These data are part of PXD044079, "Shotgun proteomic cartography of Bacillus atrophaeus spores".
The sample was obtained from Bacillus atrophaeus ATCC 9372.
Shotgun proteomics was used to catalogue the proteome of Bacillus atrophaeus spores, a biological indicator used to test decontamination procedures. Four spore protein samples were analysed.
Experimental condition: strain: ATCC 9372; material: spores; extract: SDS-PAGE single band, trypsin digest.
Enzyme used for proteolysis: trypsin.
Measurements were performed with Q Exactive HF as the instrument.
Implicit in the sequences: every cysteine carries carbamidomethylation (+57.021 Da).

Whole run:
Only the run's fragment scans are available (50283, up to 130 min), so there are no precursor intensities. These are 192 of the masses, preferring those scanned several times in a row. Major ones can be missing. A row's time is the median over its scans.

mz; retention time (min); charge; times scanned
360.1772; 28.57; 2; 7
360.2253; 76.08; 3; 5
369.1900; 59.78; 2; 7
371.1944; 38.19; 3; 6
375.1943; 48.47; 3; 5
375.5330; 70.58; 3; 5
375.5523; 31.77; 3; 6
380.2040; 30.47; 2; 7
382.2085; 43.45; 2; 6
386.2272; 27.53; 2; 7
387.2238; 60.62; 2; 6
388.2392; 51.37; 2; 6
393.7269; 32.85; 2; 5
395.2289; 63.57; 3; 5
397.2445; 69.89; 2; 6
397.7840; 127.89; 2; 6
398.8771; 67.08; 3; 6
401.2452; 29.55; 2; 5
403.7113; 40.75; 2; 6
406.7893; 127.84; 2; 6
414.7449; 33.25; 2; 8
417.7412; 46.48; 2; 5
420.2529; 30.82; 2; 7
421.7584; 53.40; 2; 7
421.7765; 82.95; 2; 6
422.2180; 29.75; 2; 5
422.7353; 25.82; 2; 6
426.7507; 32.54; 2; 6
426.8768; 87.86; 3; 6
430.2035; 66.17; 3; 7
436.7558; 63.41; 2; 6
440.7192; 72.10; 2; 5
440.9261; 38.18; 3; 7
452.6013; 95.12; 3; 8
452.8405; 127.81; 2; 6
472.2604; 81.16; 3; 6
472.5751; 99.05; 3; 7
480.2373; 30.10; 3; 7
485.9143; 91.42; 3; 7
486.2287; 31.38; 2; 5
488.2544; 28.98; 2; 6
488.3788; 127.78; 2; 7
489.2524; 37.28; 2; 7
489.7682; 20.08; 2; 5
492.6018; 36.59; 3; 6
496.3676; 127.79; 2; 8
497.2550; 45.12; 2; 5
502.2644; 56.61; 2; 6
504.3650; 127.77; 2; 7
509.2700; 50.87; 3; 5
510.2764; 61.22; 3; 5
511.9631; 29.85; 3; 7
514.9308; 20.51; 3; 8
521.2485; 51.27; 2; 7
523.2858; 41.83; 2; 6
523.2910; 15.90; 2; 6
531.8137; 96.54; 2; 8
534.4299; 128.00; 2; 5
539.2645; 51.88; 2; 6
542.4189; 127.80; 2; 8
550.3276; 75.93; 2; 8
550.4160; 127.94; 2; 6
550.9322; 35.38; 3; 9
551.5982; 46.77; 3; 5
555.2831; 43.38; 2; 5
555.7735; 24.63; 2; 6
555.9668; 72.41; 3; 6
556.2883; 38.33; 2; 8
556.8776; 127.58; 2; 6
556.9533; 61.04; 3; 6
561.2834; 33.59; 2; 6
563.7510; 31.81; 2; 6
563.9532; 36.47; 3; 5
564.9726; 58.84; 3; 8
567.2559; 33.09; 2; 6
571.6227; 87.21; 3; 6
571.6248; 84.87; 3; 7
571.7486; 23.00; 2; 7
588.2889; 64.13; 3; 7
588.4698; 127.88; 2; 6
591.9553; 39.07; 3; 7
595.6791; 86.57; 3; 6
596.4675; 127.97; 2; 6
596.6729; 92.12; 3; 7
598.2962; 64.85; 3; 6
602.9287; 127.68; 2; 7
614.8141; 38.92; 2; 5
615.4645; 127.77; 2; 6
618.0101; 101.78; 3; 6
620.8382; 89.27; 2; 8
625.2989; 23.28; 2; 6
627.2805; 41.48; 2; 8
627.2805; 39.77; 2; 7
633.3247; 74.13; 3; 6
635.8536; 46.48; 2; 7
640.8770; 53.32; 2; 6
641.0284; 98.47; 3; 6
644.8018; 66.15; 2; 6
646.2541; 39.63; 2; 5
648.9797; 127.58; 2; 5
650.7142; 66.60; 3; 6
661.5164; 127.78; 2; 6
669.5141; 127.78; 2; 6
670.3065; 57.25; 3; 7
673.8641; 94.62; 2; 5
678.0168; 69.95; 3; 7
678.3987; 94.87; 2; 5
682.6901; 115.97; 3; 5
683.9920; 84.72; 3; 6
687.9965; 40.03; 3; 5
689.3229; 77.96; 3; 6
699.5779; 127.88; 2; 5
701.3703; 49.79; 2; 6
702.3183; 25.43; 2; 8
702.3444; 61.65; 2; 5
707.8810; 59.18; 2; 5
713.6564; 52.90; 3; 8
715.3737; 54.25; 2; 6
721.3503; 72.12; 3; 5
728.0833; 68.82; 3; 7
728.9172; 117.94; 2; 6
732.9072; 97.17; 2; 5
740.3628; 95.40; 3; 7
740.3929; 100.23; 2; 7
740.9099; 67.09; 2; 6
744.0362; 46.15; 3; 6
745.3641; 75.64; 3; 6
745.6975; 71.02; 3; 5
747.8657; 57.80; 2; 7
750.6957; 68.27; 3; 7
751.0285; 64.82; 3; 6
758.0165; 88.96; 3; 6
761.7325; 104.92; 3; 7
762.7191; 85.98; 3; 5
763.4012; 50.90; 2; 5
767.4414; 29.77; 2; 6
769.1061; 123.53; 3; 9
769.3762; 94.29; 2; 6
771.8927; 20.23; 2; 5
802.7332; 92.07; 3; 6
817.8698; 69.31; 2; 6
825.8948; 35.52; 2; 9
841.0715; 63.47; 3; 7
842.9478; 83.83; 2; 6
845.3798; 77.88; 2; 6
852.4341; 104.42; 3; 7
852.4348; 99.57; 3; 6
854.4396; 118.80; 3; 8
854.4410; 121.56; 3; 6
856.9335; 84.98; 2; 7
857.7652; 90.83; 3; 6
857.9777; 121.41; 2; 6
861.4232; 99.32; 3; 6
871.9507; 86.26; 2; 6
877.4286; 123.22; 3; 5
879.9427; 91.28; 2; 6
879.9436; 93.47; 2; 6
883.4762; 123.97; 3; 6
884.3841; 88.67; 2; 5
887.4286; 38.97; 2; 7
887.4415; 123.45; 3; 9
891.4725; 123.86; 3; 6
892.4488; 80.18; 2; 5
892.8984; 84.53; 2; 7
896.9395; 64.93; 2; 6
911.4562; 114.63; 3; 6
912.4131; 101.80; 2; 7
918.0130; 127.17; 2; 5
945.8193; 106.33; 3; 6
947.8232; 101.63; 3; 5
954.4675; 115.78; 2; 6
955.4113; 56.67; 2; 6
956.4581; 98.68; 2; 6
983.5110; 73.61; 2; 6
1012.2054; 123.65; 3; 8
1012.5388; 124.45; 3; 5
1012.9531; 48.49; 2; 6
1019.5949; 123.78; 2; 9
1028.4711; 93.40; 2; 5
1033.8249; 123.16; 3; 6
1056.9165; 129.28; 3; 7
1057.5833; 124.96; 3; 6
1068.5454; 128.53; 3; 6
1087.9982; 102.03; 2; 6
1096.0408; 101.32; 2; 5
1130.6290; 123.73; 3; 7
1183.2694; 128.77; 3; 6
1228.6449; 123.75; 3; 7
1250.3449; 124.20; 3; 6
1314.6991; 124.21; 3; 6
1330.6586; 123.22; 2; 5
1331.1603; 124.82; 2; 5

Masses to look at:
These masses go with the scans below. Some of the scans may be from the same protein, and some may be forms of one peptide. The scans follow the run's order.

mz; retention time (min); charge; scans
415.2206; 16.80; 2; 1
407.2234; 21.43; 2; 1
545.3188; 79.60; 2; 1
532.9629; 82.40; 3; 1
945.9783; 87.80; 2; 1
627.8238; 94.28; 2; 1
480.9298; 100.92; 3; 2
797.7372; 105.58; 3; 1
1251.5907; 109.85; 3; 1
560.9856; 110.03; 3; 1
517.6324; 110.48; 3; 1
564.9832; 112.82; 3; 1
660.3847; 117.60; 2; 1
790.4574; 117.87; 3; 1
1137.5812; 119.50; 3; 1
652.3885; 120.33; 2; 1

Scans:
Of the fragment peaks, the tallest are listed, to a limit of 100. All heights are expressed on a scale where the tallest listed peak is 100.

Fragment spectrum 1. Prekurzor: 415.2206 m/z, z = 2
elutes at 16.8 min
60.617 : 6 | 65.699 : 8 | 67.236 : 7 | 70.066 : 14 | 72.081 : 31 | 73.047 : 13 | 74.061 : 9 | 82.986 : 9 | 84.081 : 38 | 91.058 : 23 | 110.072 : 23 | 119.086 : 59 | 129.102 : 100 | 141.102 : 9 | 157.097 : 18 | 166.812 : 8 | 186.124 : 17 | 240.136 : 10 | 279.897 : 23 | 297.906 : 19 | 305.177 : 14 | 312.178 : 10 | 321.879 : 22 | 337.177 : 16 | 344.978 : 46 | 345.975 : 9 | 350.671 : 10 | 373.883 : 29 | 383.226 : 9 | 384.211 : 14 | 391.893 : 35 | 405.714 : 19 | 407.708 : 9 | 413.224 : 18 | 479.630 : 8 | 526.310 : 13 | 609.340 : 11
Proposed peptide: GVM(+15.99)LTHR - 0.98
Source protein: Long-chain-fatty-acid--CoA ligase (BATR1942_12040, A0ABM5M014)
Ion assignments: y2 (312.18); y3 (413.22); y4 (526.31); y5(2+) (337.18); b2 (157.10); y5-CH4SO(2+) (305.18); b3-CH4SO (240.14); a2 (129.10); imm V (72.08); imm T (74.06); imm H (110.07)

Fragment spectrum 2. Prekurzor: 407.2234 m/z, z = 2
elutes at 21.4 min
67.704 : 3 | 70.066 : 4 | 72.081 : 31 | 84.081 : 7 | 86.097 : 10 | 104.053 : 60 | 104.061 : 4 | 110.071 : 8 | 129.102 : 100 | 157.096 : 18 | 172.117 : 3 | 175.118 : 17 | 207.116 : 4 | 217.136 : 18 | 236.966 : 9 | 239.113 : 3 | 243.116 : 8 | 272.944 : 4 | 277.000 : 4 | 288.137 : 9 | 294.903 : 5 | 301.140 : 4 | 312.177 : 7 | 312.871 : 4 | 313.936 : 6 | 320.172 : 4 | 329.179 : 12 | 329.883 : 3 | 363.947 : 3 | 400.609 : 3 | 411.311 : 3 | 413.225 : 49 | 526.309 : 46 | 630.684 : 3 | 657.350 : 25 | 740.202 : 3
Compared with scan 1, the neutral mass is about 15.99 Da lighter. Recurring here: scan 1's b2, y2, y3 and y4. Moved by the same mass, divided by the ion's charge: scan 1's y5(2+) to 329.18.
Proposed peptide: GVMLTHR - 0.98
Source protein: Long-chain-fatty-acid--CoA ligase (BATR1942_12040, A0ABM5M014)
Ion assignments: y1 (175.12); y2 (312.18); y3 (413.23); y4 (526.31); y5 (657.35); y5(2+) (329.18); b2 (157.10); b3 (288.14); a2 (129.10); internal TH (239.11); imm V (72.08); imm L/I (86.10); imm M (104.05); imm H (110.07)

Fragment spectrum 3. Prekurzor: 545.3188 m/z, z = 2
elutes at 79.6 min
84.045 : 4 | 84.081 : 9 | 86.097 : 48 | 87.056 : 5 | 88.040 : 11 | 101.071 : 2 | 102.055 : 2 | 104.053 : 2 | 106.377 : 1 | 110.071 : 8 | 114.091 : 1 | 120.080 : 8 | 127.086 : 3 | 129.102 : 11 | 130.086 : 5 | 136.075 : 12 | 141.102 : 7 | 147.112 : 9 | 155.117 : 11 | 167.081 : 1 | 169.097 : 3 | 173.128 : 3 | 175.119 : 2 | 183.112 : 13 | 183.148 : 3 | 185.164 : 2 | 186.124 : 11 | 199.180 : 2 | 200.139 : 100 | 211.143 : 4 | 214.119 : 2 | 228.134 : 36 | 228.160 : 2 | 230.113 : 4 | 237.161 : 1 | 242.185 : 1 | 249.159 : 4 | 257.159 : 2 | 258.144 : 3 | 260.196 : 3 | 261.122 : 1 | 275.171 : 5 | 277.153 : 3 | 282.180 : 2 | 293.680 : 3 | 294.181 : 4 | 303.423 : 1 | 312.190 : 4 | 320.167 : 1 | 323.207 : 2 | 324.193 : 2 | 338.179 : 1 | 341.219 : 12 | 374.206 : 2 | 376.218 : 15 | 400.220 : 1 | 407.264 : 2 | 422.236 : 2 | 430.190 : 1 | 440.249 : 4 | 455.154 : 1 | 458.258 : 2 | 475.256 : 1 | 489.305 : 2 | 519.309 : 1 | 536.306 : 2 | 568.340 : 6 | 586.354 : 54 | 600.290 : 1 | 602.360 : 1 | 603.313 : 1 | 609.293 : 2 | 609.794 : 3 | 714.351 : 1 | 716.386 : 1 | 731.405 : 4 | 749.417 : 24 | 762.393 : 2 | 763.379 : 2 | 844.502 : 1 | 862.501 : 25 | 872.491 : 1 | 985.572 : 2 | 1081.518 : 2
Proposed peptide: NILYPLTQK - 0.99
Source protein: Long-chain-fatty-acid--CoA ligase (BATR1942_12040, A0ABM5M014)
Ion assignments: y1 (147.11); y2 (275.17); y3 (376.22); y4 (489.31); y5 (586.35); y5(2+) (293.68); y6 (749.42); y7 (862.50); b2 (228.13); b3 (341.22); y1-H2O (129.10); y1-NH3 (130.09); y2-H2O (257.16); y2-NH3 (258.14); y5-H2O (568.34); y6-H2O (731.41); b3-H2O (323.21); b3-NH3 (324.19); a1 (87.06); a2 (200.14); internal PL-CO (183.15); internal PL (211.14); internal TQ (230.11); internal LY-CO (249.16); internal YP (261.12); internal LY (277.15); internal PLT-H2O (294.18); internal PLT (312.19); internal LYP (374.21); internal PLTQ (440.25); internal YPLT (475.26); imm Q-NH3 (84.05); imm K-NH3 (84.08); imm L/I (86.10); imm Q (101.07); imm Y (136.08)

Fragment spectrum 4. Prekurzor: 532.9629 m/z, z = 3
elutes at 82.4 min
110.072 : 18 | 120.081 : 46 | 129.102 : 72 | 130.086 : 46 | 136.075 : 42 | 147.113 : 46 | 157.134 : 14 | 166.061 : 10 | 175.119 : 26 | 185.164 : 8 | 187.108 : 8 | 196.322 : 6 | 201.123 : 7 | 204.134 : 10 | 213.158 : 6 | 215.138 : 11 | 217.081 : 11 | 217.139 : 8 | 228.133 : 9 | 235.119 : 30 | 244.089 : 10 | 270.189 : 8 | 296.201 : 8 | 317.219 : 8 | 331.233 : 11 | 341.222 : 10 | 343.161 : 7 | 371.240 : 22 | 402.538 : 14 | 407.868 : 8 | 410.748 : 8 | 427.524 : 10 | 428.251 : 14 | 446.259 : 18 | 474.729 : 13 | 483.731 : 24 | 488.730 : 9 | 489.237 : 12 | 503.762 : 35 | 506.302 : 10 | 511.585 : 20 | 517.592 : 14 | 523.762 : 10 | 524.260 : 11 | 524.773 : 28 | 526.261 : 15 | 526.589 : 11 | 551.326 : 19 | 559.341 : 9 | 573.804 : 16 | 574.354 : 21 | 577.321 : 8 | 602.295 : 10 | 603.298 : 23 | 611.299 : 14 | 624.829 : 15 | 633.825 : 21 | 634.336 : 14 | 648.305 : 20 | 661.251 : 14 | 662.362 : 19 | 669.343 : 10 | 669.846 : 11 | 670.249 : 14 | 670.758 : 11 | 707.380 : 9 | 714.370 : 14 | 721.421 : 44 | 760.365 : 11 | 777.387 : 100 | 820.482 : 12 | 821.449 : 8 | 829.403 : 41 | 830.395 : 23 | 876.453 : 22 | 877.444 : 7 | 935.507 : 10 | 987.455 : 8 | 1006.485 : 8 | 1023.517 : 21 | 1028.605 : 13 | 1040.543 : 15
Proposed peptide: RLTYQDVFKDALK - 0.99
Source protein: Long-chain-fatty-acid--CoA ligase (BATR1942_12040, A0ABM5M014)
Ion assignments: y1 (147.11); y3 (331.23); y4 (446.26); y5 (574.35); y6 (721.42); y7 (820.48); y7(2+) (410.75); y8 (935.51); b2 (270.19); b3 (371.24); b5 (662.36); b6 (777.39); b7 (876.45); b8 (1023.52); b10(2+) (633.83); b11(2+) (669.34); y1-H2O (129.10); y1-NH3 (130.09); y4-H2O (428.25); b6-NH3 (760.37); b8-NH3 (1006.49); b10-H2O(2+) (624.83); internal LT (215.14); internal QDV (343.16); imm F (120.08); imm Y (136.08); b11(2+)+i (669.85)

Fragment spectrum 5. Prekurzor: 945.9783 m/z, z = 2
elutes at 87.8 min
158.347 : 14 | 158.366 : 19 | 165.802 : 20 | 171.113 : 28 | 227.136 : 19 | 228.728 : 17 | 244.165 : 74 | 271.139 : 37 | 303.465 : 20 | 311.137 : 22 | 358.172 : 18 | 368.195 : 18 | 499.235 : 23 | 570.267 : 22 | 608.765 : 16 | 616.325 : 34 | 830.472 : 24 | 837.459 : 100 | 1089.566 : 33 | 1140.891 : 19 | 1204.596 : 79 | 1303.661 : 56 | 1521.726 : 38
Proposed peptide: VAAGASMVDTSALTGESVPK - 0.90
Source protein: Cd(2+)-exporting ATPase (BATR1942_14705, A0ABM5M105)
Ion assignments: y2 (244.17); y6 (616.33); y8 (830.47); y11 (1089.57); y12 (1204.60); y13 (1303.66); y15 (1521.73); b2 (171.11); y2-NH3 (227.14); b7-H2O (570.27); internal AAGA (271.14)

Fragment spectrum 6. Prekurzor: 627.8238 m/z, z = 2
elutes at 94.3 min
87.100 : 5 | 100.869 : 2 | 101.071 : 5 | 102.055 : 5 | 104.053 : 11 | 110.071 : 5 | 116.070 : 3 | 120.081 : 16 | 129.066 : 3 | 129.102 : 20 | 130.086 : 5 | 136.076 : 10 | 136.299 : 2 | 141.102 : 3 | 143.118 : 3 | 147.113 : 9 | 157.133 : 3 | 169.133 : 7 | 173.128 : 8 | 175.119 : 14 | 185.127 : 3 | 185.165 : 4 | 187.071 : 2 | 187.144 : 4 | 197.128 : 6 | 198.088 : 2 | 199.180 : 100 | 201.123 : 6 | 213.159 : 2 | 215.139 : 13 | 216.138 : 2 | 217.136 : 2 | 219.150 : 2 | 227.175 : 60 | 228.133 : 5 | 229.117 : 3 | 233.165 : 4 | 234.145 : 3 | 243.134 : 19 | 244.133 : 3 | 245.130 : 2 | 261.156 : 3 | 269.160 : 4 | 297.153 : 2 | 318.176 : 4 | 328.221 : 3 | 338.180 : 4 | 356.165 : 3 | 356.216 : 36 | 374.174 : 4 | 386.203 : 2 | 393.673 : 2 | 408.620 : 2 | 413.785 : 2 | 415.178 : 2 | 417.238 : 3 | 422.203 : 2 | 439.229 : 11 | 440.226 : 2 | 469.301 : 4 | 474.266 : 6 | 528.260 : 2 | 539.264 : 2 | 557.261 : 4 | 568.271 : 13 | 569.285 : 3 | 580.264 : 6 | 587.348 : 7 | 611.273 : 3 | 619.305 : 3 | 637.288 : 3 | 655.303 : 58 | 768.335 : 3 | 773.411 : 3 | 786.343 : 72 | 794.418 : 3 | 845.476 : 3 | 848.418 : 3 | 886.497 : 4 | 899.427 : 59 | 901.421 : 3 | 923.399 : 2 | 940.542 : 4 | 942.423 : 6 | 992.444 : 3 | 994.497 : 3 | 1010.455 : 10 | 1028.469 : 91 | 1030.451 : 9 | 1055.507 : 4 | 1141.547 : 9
Proposed peptide: LLELMSETYR - 0.99
Source protein: Glutaminase (glsA, A0ABM5LVY8)
Ion assignments: y1 (175.12); y2 (338.18); y3 (439.23); y4 (568.27); y5 (655.30); y6 (786.34); y6(2+) (393.67); y7 (899.43); y8 (1028.47); y9 (1141.55); b2 (227.18); b3 (356.22); b4 (469.30); y3-NH3 (422.20); y5-H2O (637.29); y6-H2O (768.34); y8-H2O (1010.46); a2 (199.18); a3 (328.22); parent-NH3(2+) (619.31); internal LE-CO (215.14); internal LM-CO (217.14); internal LE (243.13); internal LM (245.13); internal ELM-H2O (356.17); internal ELM (374.17); imm E (102.06); imm M (104.05); imm Y (136.08)

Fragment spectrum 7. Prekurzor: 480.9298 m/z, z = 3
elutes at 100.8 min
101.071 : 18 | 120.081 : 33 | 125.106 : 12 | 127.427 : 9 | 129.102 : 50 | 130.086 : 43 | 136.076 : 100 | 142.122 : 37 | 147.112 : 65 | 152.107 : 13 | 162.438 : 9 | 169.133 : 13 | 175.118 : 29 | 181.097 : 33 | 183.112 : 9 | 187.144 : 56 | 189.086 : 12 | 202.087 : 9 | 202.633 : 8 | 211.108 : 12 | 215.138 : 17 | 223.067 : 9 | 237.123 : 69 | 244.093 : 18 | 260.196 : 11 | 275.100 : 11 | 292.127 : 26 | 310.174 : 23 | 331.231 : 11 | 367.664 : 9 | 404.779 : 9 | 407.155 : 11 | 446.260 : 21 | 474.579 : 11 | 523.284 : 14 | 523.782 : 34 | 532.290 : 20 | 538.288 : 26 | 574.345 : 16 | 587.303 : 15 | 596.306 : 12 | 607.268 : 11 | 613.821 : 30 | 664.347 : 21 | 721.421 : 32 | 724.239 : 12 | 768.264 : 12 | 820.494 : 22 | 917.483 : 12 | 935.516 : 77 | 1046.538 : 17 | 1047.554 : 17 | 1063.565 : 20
Compared with scan 4, this peptide measures about 156.10 Da lighter. Recurring here: that scan's y1, y3, y4, y6, y7 and y8. Moved by the same mass: scan 4's b3 to 215.14 (b2 here).
Proposed peptide: LTYQDVFKDALK - 0.99
Source protein: Long-chain-fatty-acid--CoA ligase (BATR1942_12040, A0ABM5M014)
Ion assignments: y1 (147.11); y2 (260.20); y3 (331.23); y4 (446.26); y6 (721.42); y7 (820.49); y8 (935.52); y9 (1063.57); y9(2+) (532.29); y10(2+) (613.82); y11(2+) (664.35); b2 (215.14); y1-H2O (129.10); y1-NH3 (130.09); y9-NH3 (1046.54); y9-H2O(2+) (523.28); y9-NH3(2+) (523.78); a2 (187.14); internal QD (244.09); internal YQ (292.13); internal YQD (407.16); imm Q (101.07); imm F (120.08); imm Y (136.08)

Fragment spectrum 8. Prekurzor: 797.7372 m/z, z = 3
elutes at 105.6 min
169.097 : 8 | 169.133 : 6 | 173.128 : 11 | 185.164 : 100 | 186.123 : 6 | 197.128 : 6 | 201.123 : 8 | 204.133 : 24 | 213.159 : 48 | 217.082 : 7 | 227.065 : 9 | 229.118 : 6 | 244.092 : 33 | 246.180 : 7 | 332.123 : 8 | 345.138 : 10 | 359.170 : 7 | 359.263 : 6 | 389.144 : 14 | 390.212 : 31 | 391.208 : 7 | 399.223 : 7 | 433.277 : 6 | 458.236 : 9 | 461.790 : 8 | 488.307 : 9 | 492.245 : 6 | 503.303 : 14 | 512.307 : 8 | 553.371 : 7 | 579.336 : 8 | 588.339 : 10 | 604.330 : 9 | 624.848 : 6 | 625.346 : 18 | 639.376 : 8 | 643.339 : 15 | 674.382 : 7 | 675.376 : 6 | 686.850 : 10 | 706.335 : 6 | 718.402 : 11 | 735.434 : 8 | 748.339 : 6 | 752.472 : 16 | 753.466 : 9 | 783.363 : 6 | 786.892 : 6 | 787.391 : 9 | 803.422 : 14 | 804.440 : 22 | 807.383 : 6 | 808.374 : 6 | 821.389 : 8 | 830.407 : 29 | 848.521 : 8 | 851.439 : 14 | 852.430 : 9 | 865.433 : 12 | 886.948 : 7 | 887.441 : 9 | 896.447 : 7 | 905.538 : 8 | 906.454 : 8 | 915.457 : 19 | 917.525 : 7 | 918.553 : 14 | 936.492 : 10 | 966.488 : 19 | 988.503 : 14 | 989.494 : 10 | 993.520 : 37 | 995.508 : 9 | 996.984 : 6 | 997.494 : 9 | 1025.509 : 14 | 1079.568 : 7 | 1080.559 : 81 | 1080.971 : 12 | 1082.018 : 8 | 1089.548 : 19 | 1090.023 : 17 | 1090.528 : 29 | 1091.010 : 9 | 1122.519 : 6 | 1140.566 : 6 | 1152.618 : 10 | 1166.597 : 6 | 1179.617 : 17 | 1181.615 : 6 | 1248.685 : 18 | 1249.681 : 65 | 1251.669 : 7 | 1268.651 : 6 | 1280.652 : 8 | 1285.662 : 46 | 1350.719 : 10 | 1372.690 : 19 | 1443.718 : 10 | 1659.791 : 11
Proposed peptide: LVEGYGLSEASPVTHSNFLWGK - 0.99
Source protein: Long-chain-fatty-acid--CoA ligase (BATR1942_12040, A0ABM5M014)
Ion assignments: y2 (204.13); y3 (390.21); y4 (503.30); y7 (851.44); y8 (988.50); y9 (1089.55); y11 (1285.66); y11(2+) (643.34); y12 (1372.69); y12(2+) (686.85); y13 (1443.72); y14(2+) (786.89); y15 (1659.79); y15(2+) (830.41); y16(2+) (886.95); y17(2+) (915.46); y18(2+) (996.98); y19(2+) (1025.51); y20(2+) (1090.02); b2 (213.16); b4 (399.22); y2-H2O (186.12); y11-NH3 (1268.65); y17-H2O(2+) (906.45); a2 (185.16); y14(2+)+i (787.39); y18(2+)+i (997.49); y20(2+)+i (1090.53)
Looks chimeric with: VPFNVWYSETSLYENGKIDK/3 at m/z 797.06, with b2 (197.13); b4 (458.24); y6 (674.38); y7 (803.42); y8 (966.49); y9 (1079.57); b9 (1122.52); y10 (1166.60)

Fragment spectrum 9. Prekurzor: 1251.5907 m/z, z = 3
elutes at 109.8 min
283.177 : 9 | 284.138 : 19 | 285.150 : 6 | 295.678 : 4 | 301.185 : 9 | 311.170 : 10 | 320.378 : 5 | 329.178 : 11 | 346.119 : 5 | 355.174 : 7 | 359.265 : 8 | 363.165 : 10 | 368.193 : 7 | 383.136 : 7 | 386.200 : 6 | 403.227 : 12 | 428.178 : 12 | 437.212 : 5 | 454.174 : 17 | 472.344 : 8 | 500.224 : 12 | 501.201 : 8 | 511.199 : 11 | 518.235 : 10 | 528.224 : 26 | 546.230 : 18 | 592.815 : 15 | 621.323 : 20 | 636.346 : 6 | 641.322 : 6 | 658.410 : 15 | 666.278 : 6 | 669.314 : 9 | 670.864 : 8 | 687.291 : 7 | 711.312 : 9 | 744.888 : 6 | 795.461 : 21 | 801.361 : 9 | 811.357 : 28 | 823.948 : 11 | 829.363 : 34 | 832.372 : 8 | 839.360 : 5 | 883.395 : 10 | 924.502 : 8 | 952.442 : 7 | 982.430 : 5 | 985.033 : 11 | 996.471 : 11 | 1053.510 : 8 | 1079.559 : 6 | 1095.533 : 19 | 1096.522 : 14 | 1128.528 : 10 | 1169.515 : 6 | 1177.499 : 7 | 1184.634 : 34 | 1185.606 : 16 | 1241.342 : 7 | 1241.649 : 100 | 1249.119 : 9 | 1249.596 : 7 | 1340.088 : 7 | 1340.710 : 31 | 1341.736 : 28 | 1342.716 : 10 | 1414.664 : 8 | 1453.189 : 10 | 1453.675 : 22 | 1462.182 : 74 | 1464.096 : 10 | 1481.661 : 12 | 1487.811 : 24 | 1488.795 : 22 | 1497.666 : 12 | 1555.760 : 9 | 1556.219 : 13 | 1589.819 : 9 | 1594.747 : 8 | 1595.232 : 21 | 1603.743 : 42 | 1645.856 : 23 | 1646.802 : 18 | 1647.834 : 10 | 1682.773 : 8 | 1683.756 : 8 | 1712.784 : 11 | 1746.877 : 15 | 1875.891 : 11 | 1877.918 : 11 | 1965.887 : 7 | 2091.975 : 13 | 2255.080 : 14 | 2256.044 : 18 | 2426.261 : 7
Proposed peptide: AGSIGCPWPNTDAGIYSEETGTFVGPYEHGEIIVK as its M+1 isotope - 0.90
Source protein: Long-chain-fatty-acid--CoA ligase (BATR1942_12040, A0ABM5M014)
Ion assignments: y3 (359.27); y4 (472.34); y6 (658.41); y7 (795.46); y8 (924.50); y10 (1184.63); y10(2+) (592.82); y11 (1241.65); y11(2+) (621.32); y12 (1340.71); y12(2+) (670.86); y13 (1487.81); y15 (1645.86); y16 (1746.88); y19 (2091.98); y20 (2255.08); y27(2+) (1462.18); y29(2+) (1603.74); y30(2+) (1683.76); b4 (329.18); b5 (386.20); b6 (546.23); b8 (829.36); b15 (1497.67); y27-H2O(2+) (1453.19); y27-NH3(2+) (1453.68); y29-H2O(2+) (1594.75); y29-NH3(2+) (1595.23); b4-H2O (311.17); b5-H2O (368.19); b6-H2O (528.22); b8-H2O (811.36); a4 (301.19); a6 (518.24); a8 (801.36); internal PW (284.14); internal SEE (346.12); internal HGEI (437.21)

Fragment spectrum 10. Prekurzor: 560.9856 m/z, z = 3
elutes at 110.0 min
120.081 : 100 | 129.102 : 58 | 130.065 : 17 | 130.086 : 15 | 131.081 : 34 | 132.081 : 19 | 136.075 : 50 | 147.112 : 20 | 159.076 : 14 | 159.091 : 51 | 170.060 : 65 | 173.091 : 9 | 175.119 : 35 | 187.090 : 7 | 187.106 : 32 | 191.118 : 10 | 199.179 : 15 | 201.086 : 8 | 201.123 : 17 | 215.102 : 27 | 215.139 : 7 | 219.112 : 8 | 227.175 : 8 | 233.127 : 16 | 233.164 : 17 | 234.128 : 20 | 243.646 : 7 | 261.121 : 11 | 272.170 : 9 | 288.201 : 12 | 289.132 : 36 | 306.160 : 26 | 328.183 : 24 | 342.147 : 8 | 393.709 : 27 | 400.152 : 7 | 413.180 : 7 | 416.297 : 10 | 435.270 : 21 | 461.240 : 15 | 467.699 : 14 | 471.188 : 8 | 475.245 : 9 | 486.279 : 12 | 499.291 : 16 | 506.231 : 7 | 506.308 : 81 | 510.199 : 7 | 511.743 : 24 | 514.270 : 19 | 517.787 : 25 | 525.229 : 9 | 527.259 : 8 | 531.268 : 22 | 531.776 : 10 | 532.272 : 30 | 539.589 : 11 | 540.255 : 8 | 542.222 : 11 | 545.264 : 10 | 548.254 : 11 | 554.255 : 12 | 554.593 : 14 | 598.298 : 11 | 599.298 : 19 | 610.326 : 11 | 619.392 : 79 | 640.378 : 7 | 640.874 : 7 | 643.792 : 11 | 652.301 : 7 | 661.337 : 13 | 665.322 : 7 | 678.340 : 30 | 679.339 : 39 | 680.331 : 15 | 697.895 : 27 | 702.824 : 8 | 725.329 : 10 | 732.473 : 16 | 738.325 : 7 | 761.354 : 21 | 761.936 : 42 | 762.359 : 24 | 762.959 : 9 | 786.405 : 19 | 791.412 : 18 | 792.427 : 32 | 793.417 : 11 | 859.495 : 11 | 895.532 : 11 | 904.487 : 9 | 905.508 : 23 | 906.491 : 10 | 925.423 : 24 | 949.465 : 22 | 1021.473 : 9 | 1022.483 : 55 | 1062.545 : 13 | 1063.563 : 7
Proposed peptide: SAKDRLDYLLAFIR - 0.99
Source protein: Glutaminase (glsA, A0ABM5LVY8)
Ion assignments: y1 (175.12); y2 (288.20); y3 (435.27); y4 (506.31); y5 (619.39); y6 (732.47); y7 (895.53); y10(2+) (640.38); y11(2+) (697.90); y12(2+) (761.94); b2 (159.08); b7 (786.41); b7(2+) (393.71); b8 (949.47); b8(2+) (475.25); b9 (1062.55); b9(2+) (531.78); a2 (131.08); imm F (120.08); imm Y (136.08); y10(2+)+i (640.87)

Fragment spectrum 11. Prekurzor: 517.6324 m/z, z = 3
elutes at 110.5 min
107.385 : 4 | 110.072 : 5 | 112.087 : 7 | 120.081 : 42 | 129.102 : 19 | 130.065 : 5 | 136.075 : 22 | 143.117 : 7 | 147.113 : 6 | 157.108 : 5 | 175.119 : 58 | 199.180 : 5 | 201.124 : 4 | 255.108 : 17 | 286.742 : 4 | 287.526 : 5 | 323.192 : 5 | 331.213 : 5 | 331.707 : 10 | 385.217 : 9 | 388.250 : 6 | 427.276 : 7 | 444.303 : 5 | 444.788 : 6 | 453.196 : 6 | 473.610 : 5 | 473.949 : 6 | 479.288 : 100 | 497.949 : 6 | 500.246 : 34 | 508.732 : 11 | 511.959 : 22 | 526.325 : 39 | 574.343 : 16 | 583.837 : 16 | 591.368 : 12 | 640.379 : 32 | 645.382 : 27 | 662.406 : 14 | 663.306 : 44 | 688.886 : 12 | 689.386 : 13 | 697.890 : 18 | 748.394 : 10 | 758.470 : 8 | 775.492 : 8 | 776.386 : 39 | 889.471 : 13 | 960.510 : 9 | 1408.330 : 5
Proposed peptide: DRLDYLLAFIRR - 0.99
Source protein: Glutaminase (glsA, A0ABM5LVY8)
Ion assignments: y1 (175.12); y3 (444.30); y4 (591.37); y5 (662.41); y5(2+) (331.71); y6 (775.49); y6(2+) (388.25); y7(2+) (444.79); y8(2+) (526.33); y9(2+) (583.84); y10(2+) (640.38); y11(3+) (479.29); b3 (385.22); b4 (500.25); b5 (663.31); b6 (776.39); b7 (889.47); b8 (960.51); b11(2+) (688.89); y1-H2O (157.11); y3-NH3 (427.28); y4-NH3 (574.34); y5-NH3 (645.38); y5-NH3(2+) (323.19); y6-NH3 (758.47); b2-NH3 (255.11); a6 (748.39); parent-NH3(3+) (511.96); imm R-NH3 (112.09); imm F (120.08); imm Y (136.08); b11(2+)+i (689.39)

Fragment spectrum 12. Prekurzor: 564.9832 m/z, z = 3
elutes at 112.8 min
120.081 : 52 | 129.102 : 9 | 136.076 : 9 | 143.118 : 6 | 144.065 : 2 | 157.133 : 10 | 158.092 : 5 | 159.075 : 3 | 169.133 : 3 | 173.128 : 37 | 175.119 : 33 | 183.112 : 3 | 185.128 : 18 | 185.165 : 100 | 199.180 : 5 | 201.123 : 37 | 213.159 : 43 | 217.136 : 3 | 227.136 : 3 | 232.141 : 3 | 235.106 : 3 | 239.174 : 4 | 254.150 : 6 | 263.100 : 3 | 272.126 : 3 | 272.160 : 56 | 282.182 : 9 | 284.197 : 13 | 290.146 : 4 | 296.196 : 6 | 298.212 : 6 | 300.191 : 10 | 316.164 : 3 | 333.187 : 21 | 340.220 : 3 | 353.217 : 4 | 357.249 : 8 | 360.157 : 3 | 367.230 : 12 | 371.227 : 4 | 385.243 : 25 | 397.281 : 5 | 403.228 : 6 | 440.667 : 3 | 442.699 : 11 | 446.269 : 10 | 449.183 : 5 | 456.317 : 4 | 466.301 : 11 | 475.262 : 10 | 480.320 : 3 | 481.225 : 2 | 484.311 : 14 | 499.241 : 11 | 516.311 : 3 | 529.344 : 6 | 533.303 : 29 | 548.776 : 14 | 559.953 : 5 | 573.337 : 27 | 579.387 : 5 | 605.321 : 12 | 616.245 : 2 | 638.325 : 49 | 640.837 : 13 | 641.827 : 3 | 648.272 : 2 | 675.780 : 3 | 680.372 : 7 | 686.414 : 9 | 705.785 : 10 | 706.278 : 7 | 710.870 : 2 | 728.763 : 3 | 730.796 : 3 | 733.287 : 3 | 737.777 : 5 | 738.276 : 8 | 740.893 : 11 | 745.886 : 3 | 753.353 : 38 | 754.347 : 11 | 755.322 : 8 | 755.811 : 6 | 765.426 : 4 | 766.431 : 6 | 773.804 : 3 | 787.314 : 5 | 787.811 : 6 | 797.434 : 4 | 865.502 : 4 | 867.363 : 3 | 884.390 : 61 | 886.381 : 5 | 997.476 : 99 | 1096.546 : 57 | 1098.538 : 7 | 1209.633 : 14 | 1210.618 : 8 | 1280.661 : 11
Proposed peptide: VLSLALVLMDYGKDR - 0.99
Source protein: Glutaminase (glsA, A0ABM5LVY8)
Ion assignments: y1 (175.12); y2 (290.15); y4 (475.26); y5 (638.33); y6 (753.35); y7 (884.39); y7(2+) (442.70); y8 (997.48); y8(2+) (499.24); y9 (1096.55); y9(2+) (548.78); y10 (1209.63); y10(2+) (605.32); y11 (1280.66); y11(2+) (640.84); y13(2+) (740.89); y14(2+) (797.43); b2 (213.16); b3 (300.19); b5 (484.31); y1-NH3 (158.09); y7-NH3 (867.36); b3-H2O (282.18); b5-H2O (466.30); b6-H2O (579.39); a2 (185.17); a5 (456.32); internal LA-CO (157.13); internal LS-CO (173.13); internal LS-H2O (183.11); internal LA (185.13); internal LS (201.12); internal SLA-H2O (254.15); internal SLA (272.16); internal ALV (284.20); internal LAL (298.21); internal LMD (360.16); internal LSLA (385.24); internal LALV (397.28); imm Y (136.08)

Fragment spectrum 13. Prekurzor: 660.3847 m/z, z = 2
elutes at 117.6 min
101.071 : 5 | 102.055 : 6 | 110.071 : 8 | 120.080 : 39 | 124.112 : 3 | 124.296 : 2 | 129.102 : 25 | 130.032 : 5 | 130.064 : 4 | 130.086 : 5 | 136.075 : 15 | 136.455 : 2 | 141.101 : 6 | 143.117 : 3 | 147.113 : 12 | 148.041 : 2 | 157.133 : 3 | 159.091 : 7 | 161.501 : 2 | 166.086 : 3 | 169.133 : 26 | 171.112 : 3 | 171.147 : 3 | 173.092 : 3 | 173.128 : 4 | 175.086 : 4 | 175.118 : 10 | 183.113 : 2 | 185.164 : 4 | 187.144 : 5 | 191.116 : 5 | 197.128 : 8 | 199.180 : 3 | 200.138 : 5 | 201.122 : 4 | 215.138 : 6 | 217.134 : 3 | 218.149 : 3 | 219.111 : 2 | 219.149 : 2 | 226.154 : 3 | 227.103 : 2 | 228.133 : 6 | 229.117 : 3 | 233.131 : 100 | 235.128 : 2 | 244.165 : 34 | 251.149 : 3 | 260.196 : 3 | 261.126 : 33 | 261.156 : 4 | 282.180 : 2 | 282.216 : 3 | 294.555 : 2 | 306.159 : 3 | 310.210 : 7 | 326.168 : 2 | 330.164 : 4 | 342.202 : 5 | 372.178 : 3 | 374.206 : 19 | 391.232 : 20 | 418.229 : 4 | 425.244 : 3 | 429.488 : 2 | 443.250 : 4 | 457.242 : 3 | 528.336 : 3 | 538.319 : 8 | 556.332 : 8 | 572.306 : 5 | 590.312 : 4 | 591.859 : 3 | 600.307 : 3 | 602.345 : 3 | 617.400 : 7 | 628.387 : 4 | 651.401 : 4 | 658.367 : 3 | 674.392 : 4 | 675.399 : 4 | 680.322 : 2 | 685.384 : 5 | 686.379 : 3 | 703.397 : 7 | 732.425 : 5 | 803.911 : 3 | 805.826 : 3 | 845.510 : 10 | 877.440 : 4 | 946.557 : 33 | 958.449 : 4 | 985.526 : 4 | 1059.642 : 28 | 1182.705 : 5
Proposed peptide: M(+15.99)IITLDLLFPK - 0.99
Source protein: Long-chain-fatty-acid--CoA ligase (BATR1942_12040, A0ABM5M014)
Ion assignments: y1 (147.11); y2 (244.17); y3 (391.23); y5 (617.40); y6 (732.43); y7 (845.51); y8 (946.56); y9 (1059.64); b2 (261.13); b3 (374.21); y1-H2O (129.10); y1-NH3 (130.09); y2-H2O (226.15); b2-CH4SO (197.13); b3-CH4SO (310.21); b4-H2O (457.24); a2 (233.13); parent-CH4SO(2+) (628.39); internal IT-CO (187.14); internal LD-CO (201.12); internal IT (215.14); internal LD (229.12); internal TLD (330.16); internal LDL (342.20); internal ITLD (443.25); imm F (120.08)

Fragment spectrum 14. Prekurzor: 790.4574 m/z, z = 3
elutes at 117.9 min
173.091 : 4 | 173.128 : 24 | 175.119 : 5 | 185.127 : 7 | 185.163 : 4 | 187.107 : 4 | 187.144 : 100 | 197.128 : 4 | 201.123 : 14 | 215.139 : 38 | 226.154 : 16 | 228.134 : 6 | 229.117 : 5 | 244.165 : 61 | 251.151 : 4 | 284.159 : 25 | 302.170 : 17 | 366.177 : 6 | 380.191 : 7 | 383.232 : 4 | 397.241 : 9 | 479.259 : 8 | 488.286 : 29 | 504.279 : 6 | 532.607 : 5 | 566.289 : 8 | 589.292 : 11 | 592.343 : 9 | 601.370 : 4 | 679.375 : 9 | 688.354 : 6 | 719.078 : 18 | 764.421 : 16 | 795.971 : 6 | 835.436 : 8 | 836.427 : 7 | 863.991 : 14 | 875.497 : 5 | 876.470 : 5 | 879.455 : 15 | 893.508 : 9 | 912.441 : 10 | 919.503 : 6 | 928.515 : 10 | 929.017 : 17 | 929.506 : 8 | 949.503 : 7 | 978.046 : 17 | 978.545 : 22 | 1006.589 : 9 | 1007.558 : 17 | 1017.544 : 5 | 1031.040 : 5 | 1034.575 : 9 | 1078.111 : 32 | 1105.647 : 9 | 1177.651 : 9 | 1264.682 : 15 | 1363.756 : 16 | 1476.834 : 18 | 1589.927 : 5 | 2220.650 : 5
Proposed peptide: TLSIVEHIIVSGIKDYLPFPK - 0.99
Source protein: Long-chain-fatty-acid--CoA ligase (BATR1942_12040, A0ABM5M014)
Ion assignments: y2 (244.17); y4 (488.29); y5 (601.37); y6 (764.42); y7 (879.46); y8 (1007.56); y8(2+) (504.28); y10 (1177.65); y11 (1264.68); y12 (1363.76); y13 (1476.83); y14 (1589.93); y15(2+) (863.99); y16(2+) (928.52); y17(2+) (978.05); y18(2+) (1034.58); y19(2+) (1078.11); y19(3+) (719.08); b2 (215.14); b3 (302.17); b8 (893.51); b9 (1006.59); b10 (1105.65); y2-H2O (226.15); y16-H2O(2+) (919.50); b2-H2O (197.13); b3-H2O (284.16); b4-H2O (397.24); b8-H2O (875.50); b16-NH3(2+) (876.47); a2 (187.14); internal LS-CO (173.13); internal VS (187.11); internal LS (201.12); internal VE (229.12); internal HI (251.15); internal VEH (366.18); internal EHI (380.19); internal IVEH (479.26); y16(2+)+i (929.02); y17(2+)+i (978.55)

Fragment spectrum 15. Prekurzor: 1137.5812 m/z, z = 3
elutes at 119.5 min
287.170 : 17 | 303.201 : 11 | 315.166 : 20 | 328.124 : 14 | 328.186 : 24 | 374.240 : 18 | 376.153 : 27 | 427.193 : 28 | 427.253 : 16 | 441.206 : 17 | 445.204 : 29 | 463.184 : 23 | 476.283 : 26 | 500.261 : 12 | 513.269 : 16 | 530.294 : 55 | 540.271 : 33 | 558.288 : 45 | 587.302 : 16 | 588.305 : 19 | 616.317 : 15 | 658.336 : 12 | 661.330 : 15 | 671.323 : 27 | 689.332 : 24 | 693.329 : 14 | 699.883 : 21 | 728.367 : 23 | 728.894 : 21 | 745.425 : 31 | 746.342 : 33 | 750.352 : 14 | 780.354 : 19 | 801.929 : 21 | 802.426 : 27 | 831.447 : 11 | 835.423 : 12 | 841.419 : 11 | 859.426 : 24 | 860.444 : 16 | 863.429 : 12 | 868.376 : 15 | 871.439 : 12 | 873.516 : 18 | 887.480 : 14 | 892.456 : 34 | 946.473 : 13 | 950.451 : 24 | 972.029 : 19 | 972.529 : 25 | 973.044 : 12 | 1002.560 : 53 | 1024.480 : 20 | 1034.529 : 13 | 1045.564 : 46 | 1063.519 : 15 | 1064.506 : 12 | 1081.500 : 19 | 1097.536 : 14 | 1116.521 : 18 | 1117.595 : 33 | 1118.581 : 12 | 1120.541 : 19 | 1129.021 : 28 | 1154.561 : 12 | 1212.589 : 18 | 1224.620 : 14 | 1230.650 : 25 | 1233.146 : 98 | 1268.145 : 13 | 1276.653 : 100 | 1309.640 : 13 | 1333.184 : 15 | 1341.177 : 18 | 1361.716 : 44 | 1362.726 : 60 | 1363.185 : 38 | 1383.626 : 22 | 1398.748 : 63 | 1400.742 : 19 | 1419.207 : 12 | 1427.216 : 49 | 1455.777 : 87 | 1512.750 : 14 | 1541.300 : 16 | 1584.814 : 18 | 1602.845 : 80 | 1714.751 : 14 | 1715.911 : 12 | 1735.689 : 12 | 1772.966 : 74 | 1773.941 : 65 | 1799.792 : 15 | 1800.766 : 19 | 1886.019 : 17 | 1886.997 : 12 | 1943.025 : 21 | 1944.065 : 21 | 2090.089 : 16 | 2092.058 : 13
Proposed peptide: SGVSGGIMGISPYDFGIGIFGPALDEKGNSIAGVK - 0.99
Source protein: Glutaminase (glsA, A0ABM5LVY8)
Ion assignments: y3 (303.20); y4 (374.24); y8 (745.43); y9 (873.52); y10 (1002.56); y11 (1117.60); y12 (1230.65); y14 (1398.75); y14(2+) (699.88); y15 (1455.78); y16 (1602.85); y16(2+) (801.93); y17 (1715.91); y18 (1772.97); y19 (1886.02); y20 (1943.03); y20(2+) (972.03); y21 (2090.09); y21(2+) (1045.56); y24(2+) (1233.15); y25(2+) (1276.65); y26(2+) (1333.18); y27(2+) (1361.72); y28(2+) (1427.22); b6 (445.20); b7 (558.29); b8 (689.33); b9 (746.34); b10 (859.43); b11 (946.47); b29(2+) (1419.21); y16-H2O (1584.81); y24-NH3(2+) (1224.62); y25-NH3(2+) (1268.15); b6-H2O (427.19); b7-H2O (540.27); b8-H2O (671.32); b10-H2O (841.42); b22-H2O (2092.06); a7 (530.29); a8 (661.33); internal EKG (315.17); internal PYD (376.15); internal SPYD (463.18); y16(2+)+i (802.43); y20(2+)+i (972.53)

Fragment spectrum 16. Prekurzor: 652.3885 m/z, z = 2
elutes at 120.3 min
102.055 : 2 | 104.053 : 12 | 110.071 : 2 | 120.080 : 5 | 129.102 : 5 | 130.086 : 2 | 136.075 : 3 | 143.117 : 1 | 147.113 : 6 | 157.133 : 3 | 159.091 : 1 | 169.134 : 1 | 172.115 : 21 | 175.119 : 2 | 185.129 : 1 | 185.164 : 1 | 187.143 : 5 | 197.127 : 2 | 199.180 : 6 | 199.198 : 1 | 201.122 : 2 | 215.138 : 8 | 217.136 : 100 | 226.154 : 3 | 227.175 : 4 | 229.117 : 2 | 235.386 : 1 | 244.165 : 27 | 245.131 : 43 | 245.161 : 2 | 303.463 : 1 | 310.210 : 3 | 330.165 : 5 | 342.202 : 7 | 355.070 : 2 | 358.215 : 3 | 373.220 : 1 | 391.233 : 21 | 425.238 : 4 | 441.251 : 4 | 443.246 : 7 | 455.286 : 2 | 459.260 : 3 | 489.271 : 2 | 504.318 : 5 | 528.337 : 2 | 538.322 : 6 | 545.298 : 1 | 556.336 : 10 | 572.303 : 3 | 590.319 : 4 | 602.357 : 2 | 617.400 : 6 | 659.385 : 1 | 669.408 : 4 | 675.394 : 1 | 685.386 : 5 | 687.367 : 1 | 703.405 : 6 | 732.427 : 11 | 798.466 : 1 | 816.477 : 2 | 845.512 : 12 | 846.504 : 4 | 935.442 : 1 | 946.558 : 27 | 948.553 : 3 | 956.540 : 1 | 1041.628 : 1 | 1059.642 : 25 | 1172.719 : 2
Against scan 13, this peptide measures about 15.99 Da lighter. Shared peaks include that scan's y1, y2, y3, y5, y6, y7, y8 and y9. Shifted by that mass: scan 13's b2 to 245.13, b3 to 358.22.
Proposed peptide: MIITLDLLFPK - 0.99
Source protein: Long-chain-fatty-acid--CoA ligase (BATR1942_12040, A0ABM5M014)
Ion assignments: y1 (147.11); y2 (244.17); y3 (391.23); y4 (504.32); y5 (617.40); y6 (732.43); y7 (845.51); y8 (946.56); y9 (1059.64); y10 (1172.72); b2 (245.13); b3 (358.22); b4 (459.26); b6 (687.37); y1-H2O (129.10); y1-NH3 (130.09); y2-H2O (226.15); y3-H2O (373.22); y9-H2O (1041.63); b4-H2O (441.25); a2 (217.14); internal IT-CO (187.14); internal IT-H2O (197.13); internal II-CO (199.18); internal LD-CO (201.12); internal IT (215.14); internal II (227.18); internal LD (229.12); internal TLD (330.17); internal LDL (342.20); internal ITLD (443.25); internal LDLL (455.29); internal DLLF (489.27); imm M (104.05); imm F (120.08)

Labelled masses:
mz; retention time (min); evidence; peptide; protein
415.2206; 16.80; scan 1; GVM(+15.99)LTHR; Long-chain-fatty-acid--CoA ligase (A0ABM5M014)
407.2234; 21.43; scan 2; GVMLTHR; Long-chain-fatty-acid--CoA ligase (A0ABM5M014)
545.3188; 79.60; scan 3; NILYPLTQK; Long-chain-fatty-acid--CoA ligase (A0ABM5M014)
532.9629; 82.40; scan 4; RLTYQDVFKDALK; Long-chain-fatty-acid--CoA ligase (A0ABM5M014)
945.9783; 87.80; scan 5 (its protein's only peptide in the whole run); VAAGASMVDTSALTGESVPK; Cd(2+)-exporting ATPase (A0ABM5M105) (rests on one peptide)
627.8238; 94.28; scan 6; LLELMSETYR; glsA
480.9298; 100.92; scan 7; LTYQDVFKDALK; Long-chain-fatty-acid--CoA ligase (A0ABM5M014)
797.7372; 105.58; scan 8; LVEGYGLSEASPVTHSNFLWGK; Long-chain-fatty-acid--CoA ligase (A0ABM5M014)
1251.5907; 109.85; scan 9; AGSIGCPWPNTDAGIYSEETGTFVGPYEHGEIIVK as its M+1 isotope; Long-chain-fatty-acid--CoA ligase (A0ABM5M014)
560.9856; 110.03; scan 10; SAKDRLDYLLAFIR; glsA
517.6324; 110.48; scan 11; DRLDYLLAFIRR; glsA
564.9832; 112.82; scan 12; VLSLALVLMDYGKDR; glsA
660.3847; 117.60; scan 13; M(+15.99)IITLDLLFPK; Long-chain-fatty-acid--CoA ligase (A0ABM5M014)
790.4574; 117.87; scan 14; TLSIVEHIIVSGIKDYLPFPK; Long-chain-fatty-acid--CoA ligase (A0ABM5M014)
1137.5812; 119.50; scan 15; SGVSGGIMGISPYDFGIGIFGPALDEKGNSIAGVK; glsA
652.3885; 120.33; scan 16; MIITLDLLFPK; Long-chain-fatty-acid--CoA ligase (A0ABM5M014)

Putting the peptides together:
- Scans 1, 2, 3, 4, 7, 8, 9, 13, 14 and 16: 8 peptides of Long-chain-fatty-acid--CoA ligase (BATR1942_12040, A0ABM5M014). These scans cover residues 49-61, 124-134, 140-169, 223-229, 351-372 and 375-409 of its 562 residues.
- Scans 6, 10, 11, 12 and 15: 5 peptides of Glutaminase (glsA, A0ABM5LVY8). These scans cover residues 69-83, 131-145 and 261-305 of its 309 residues.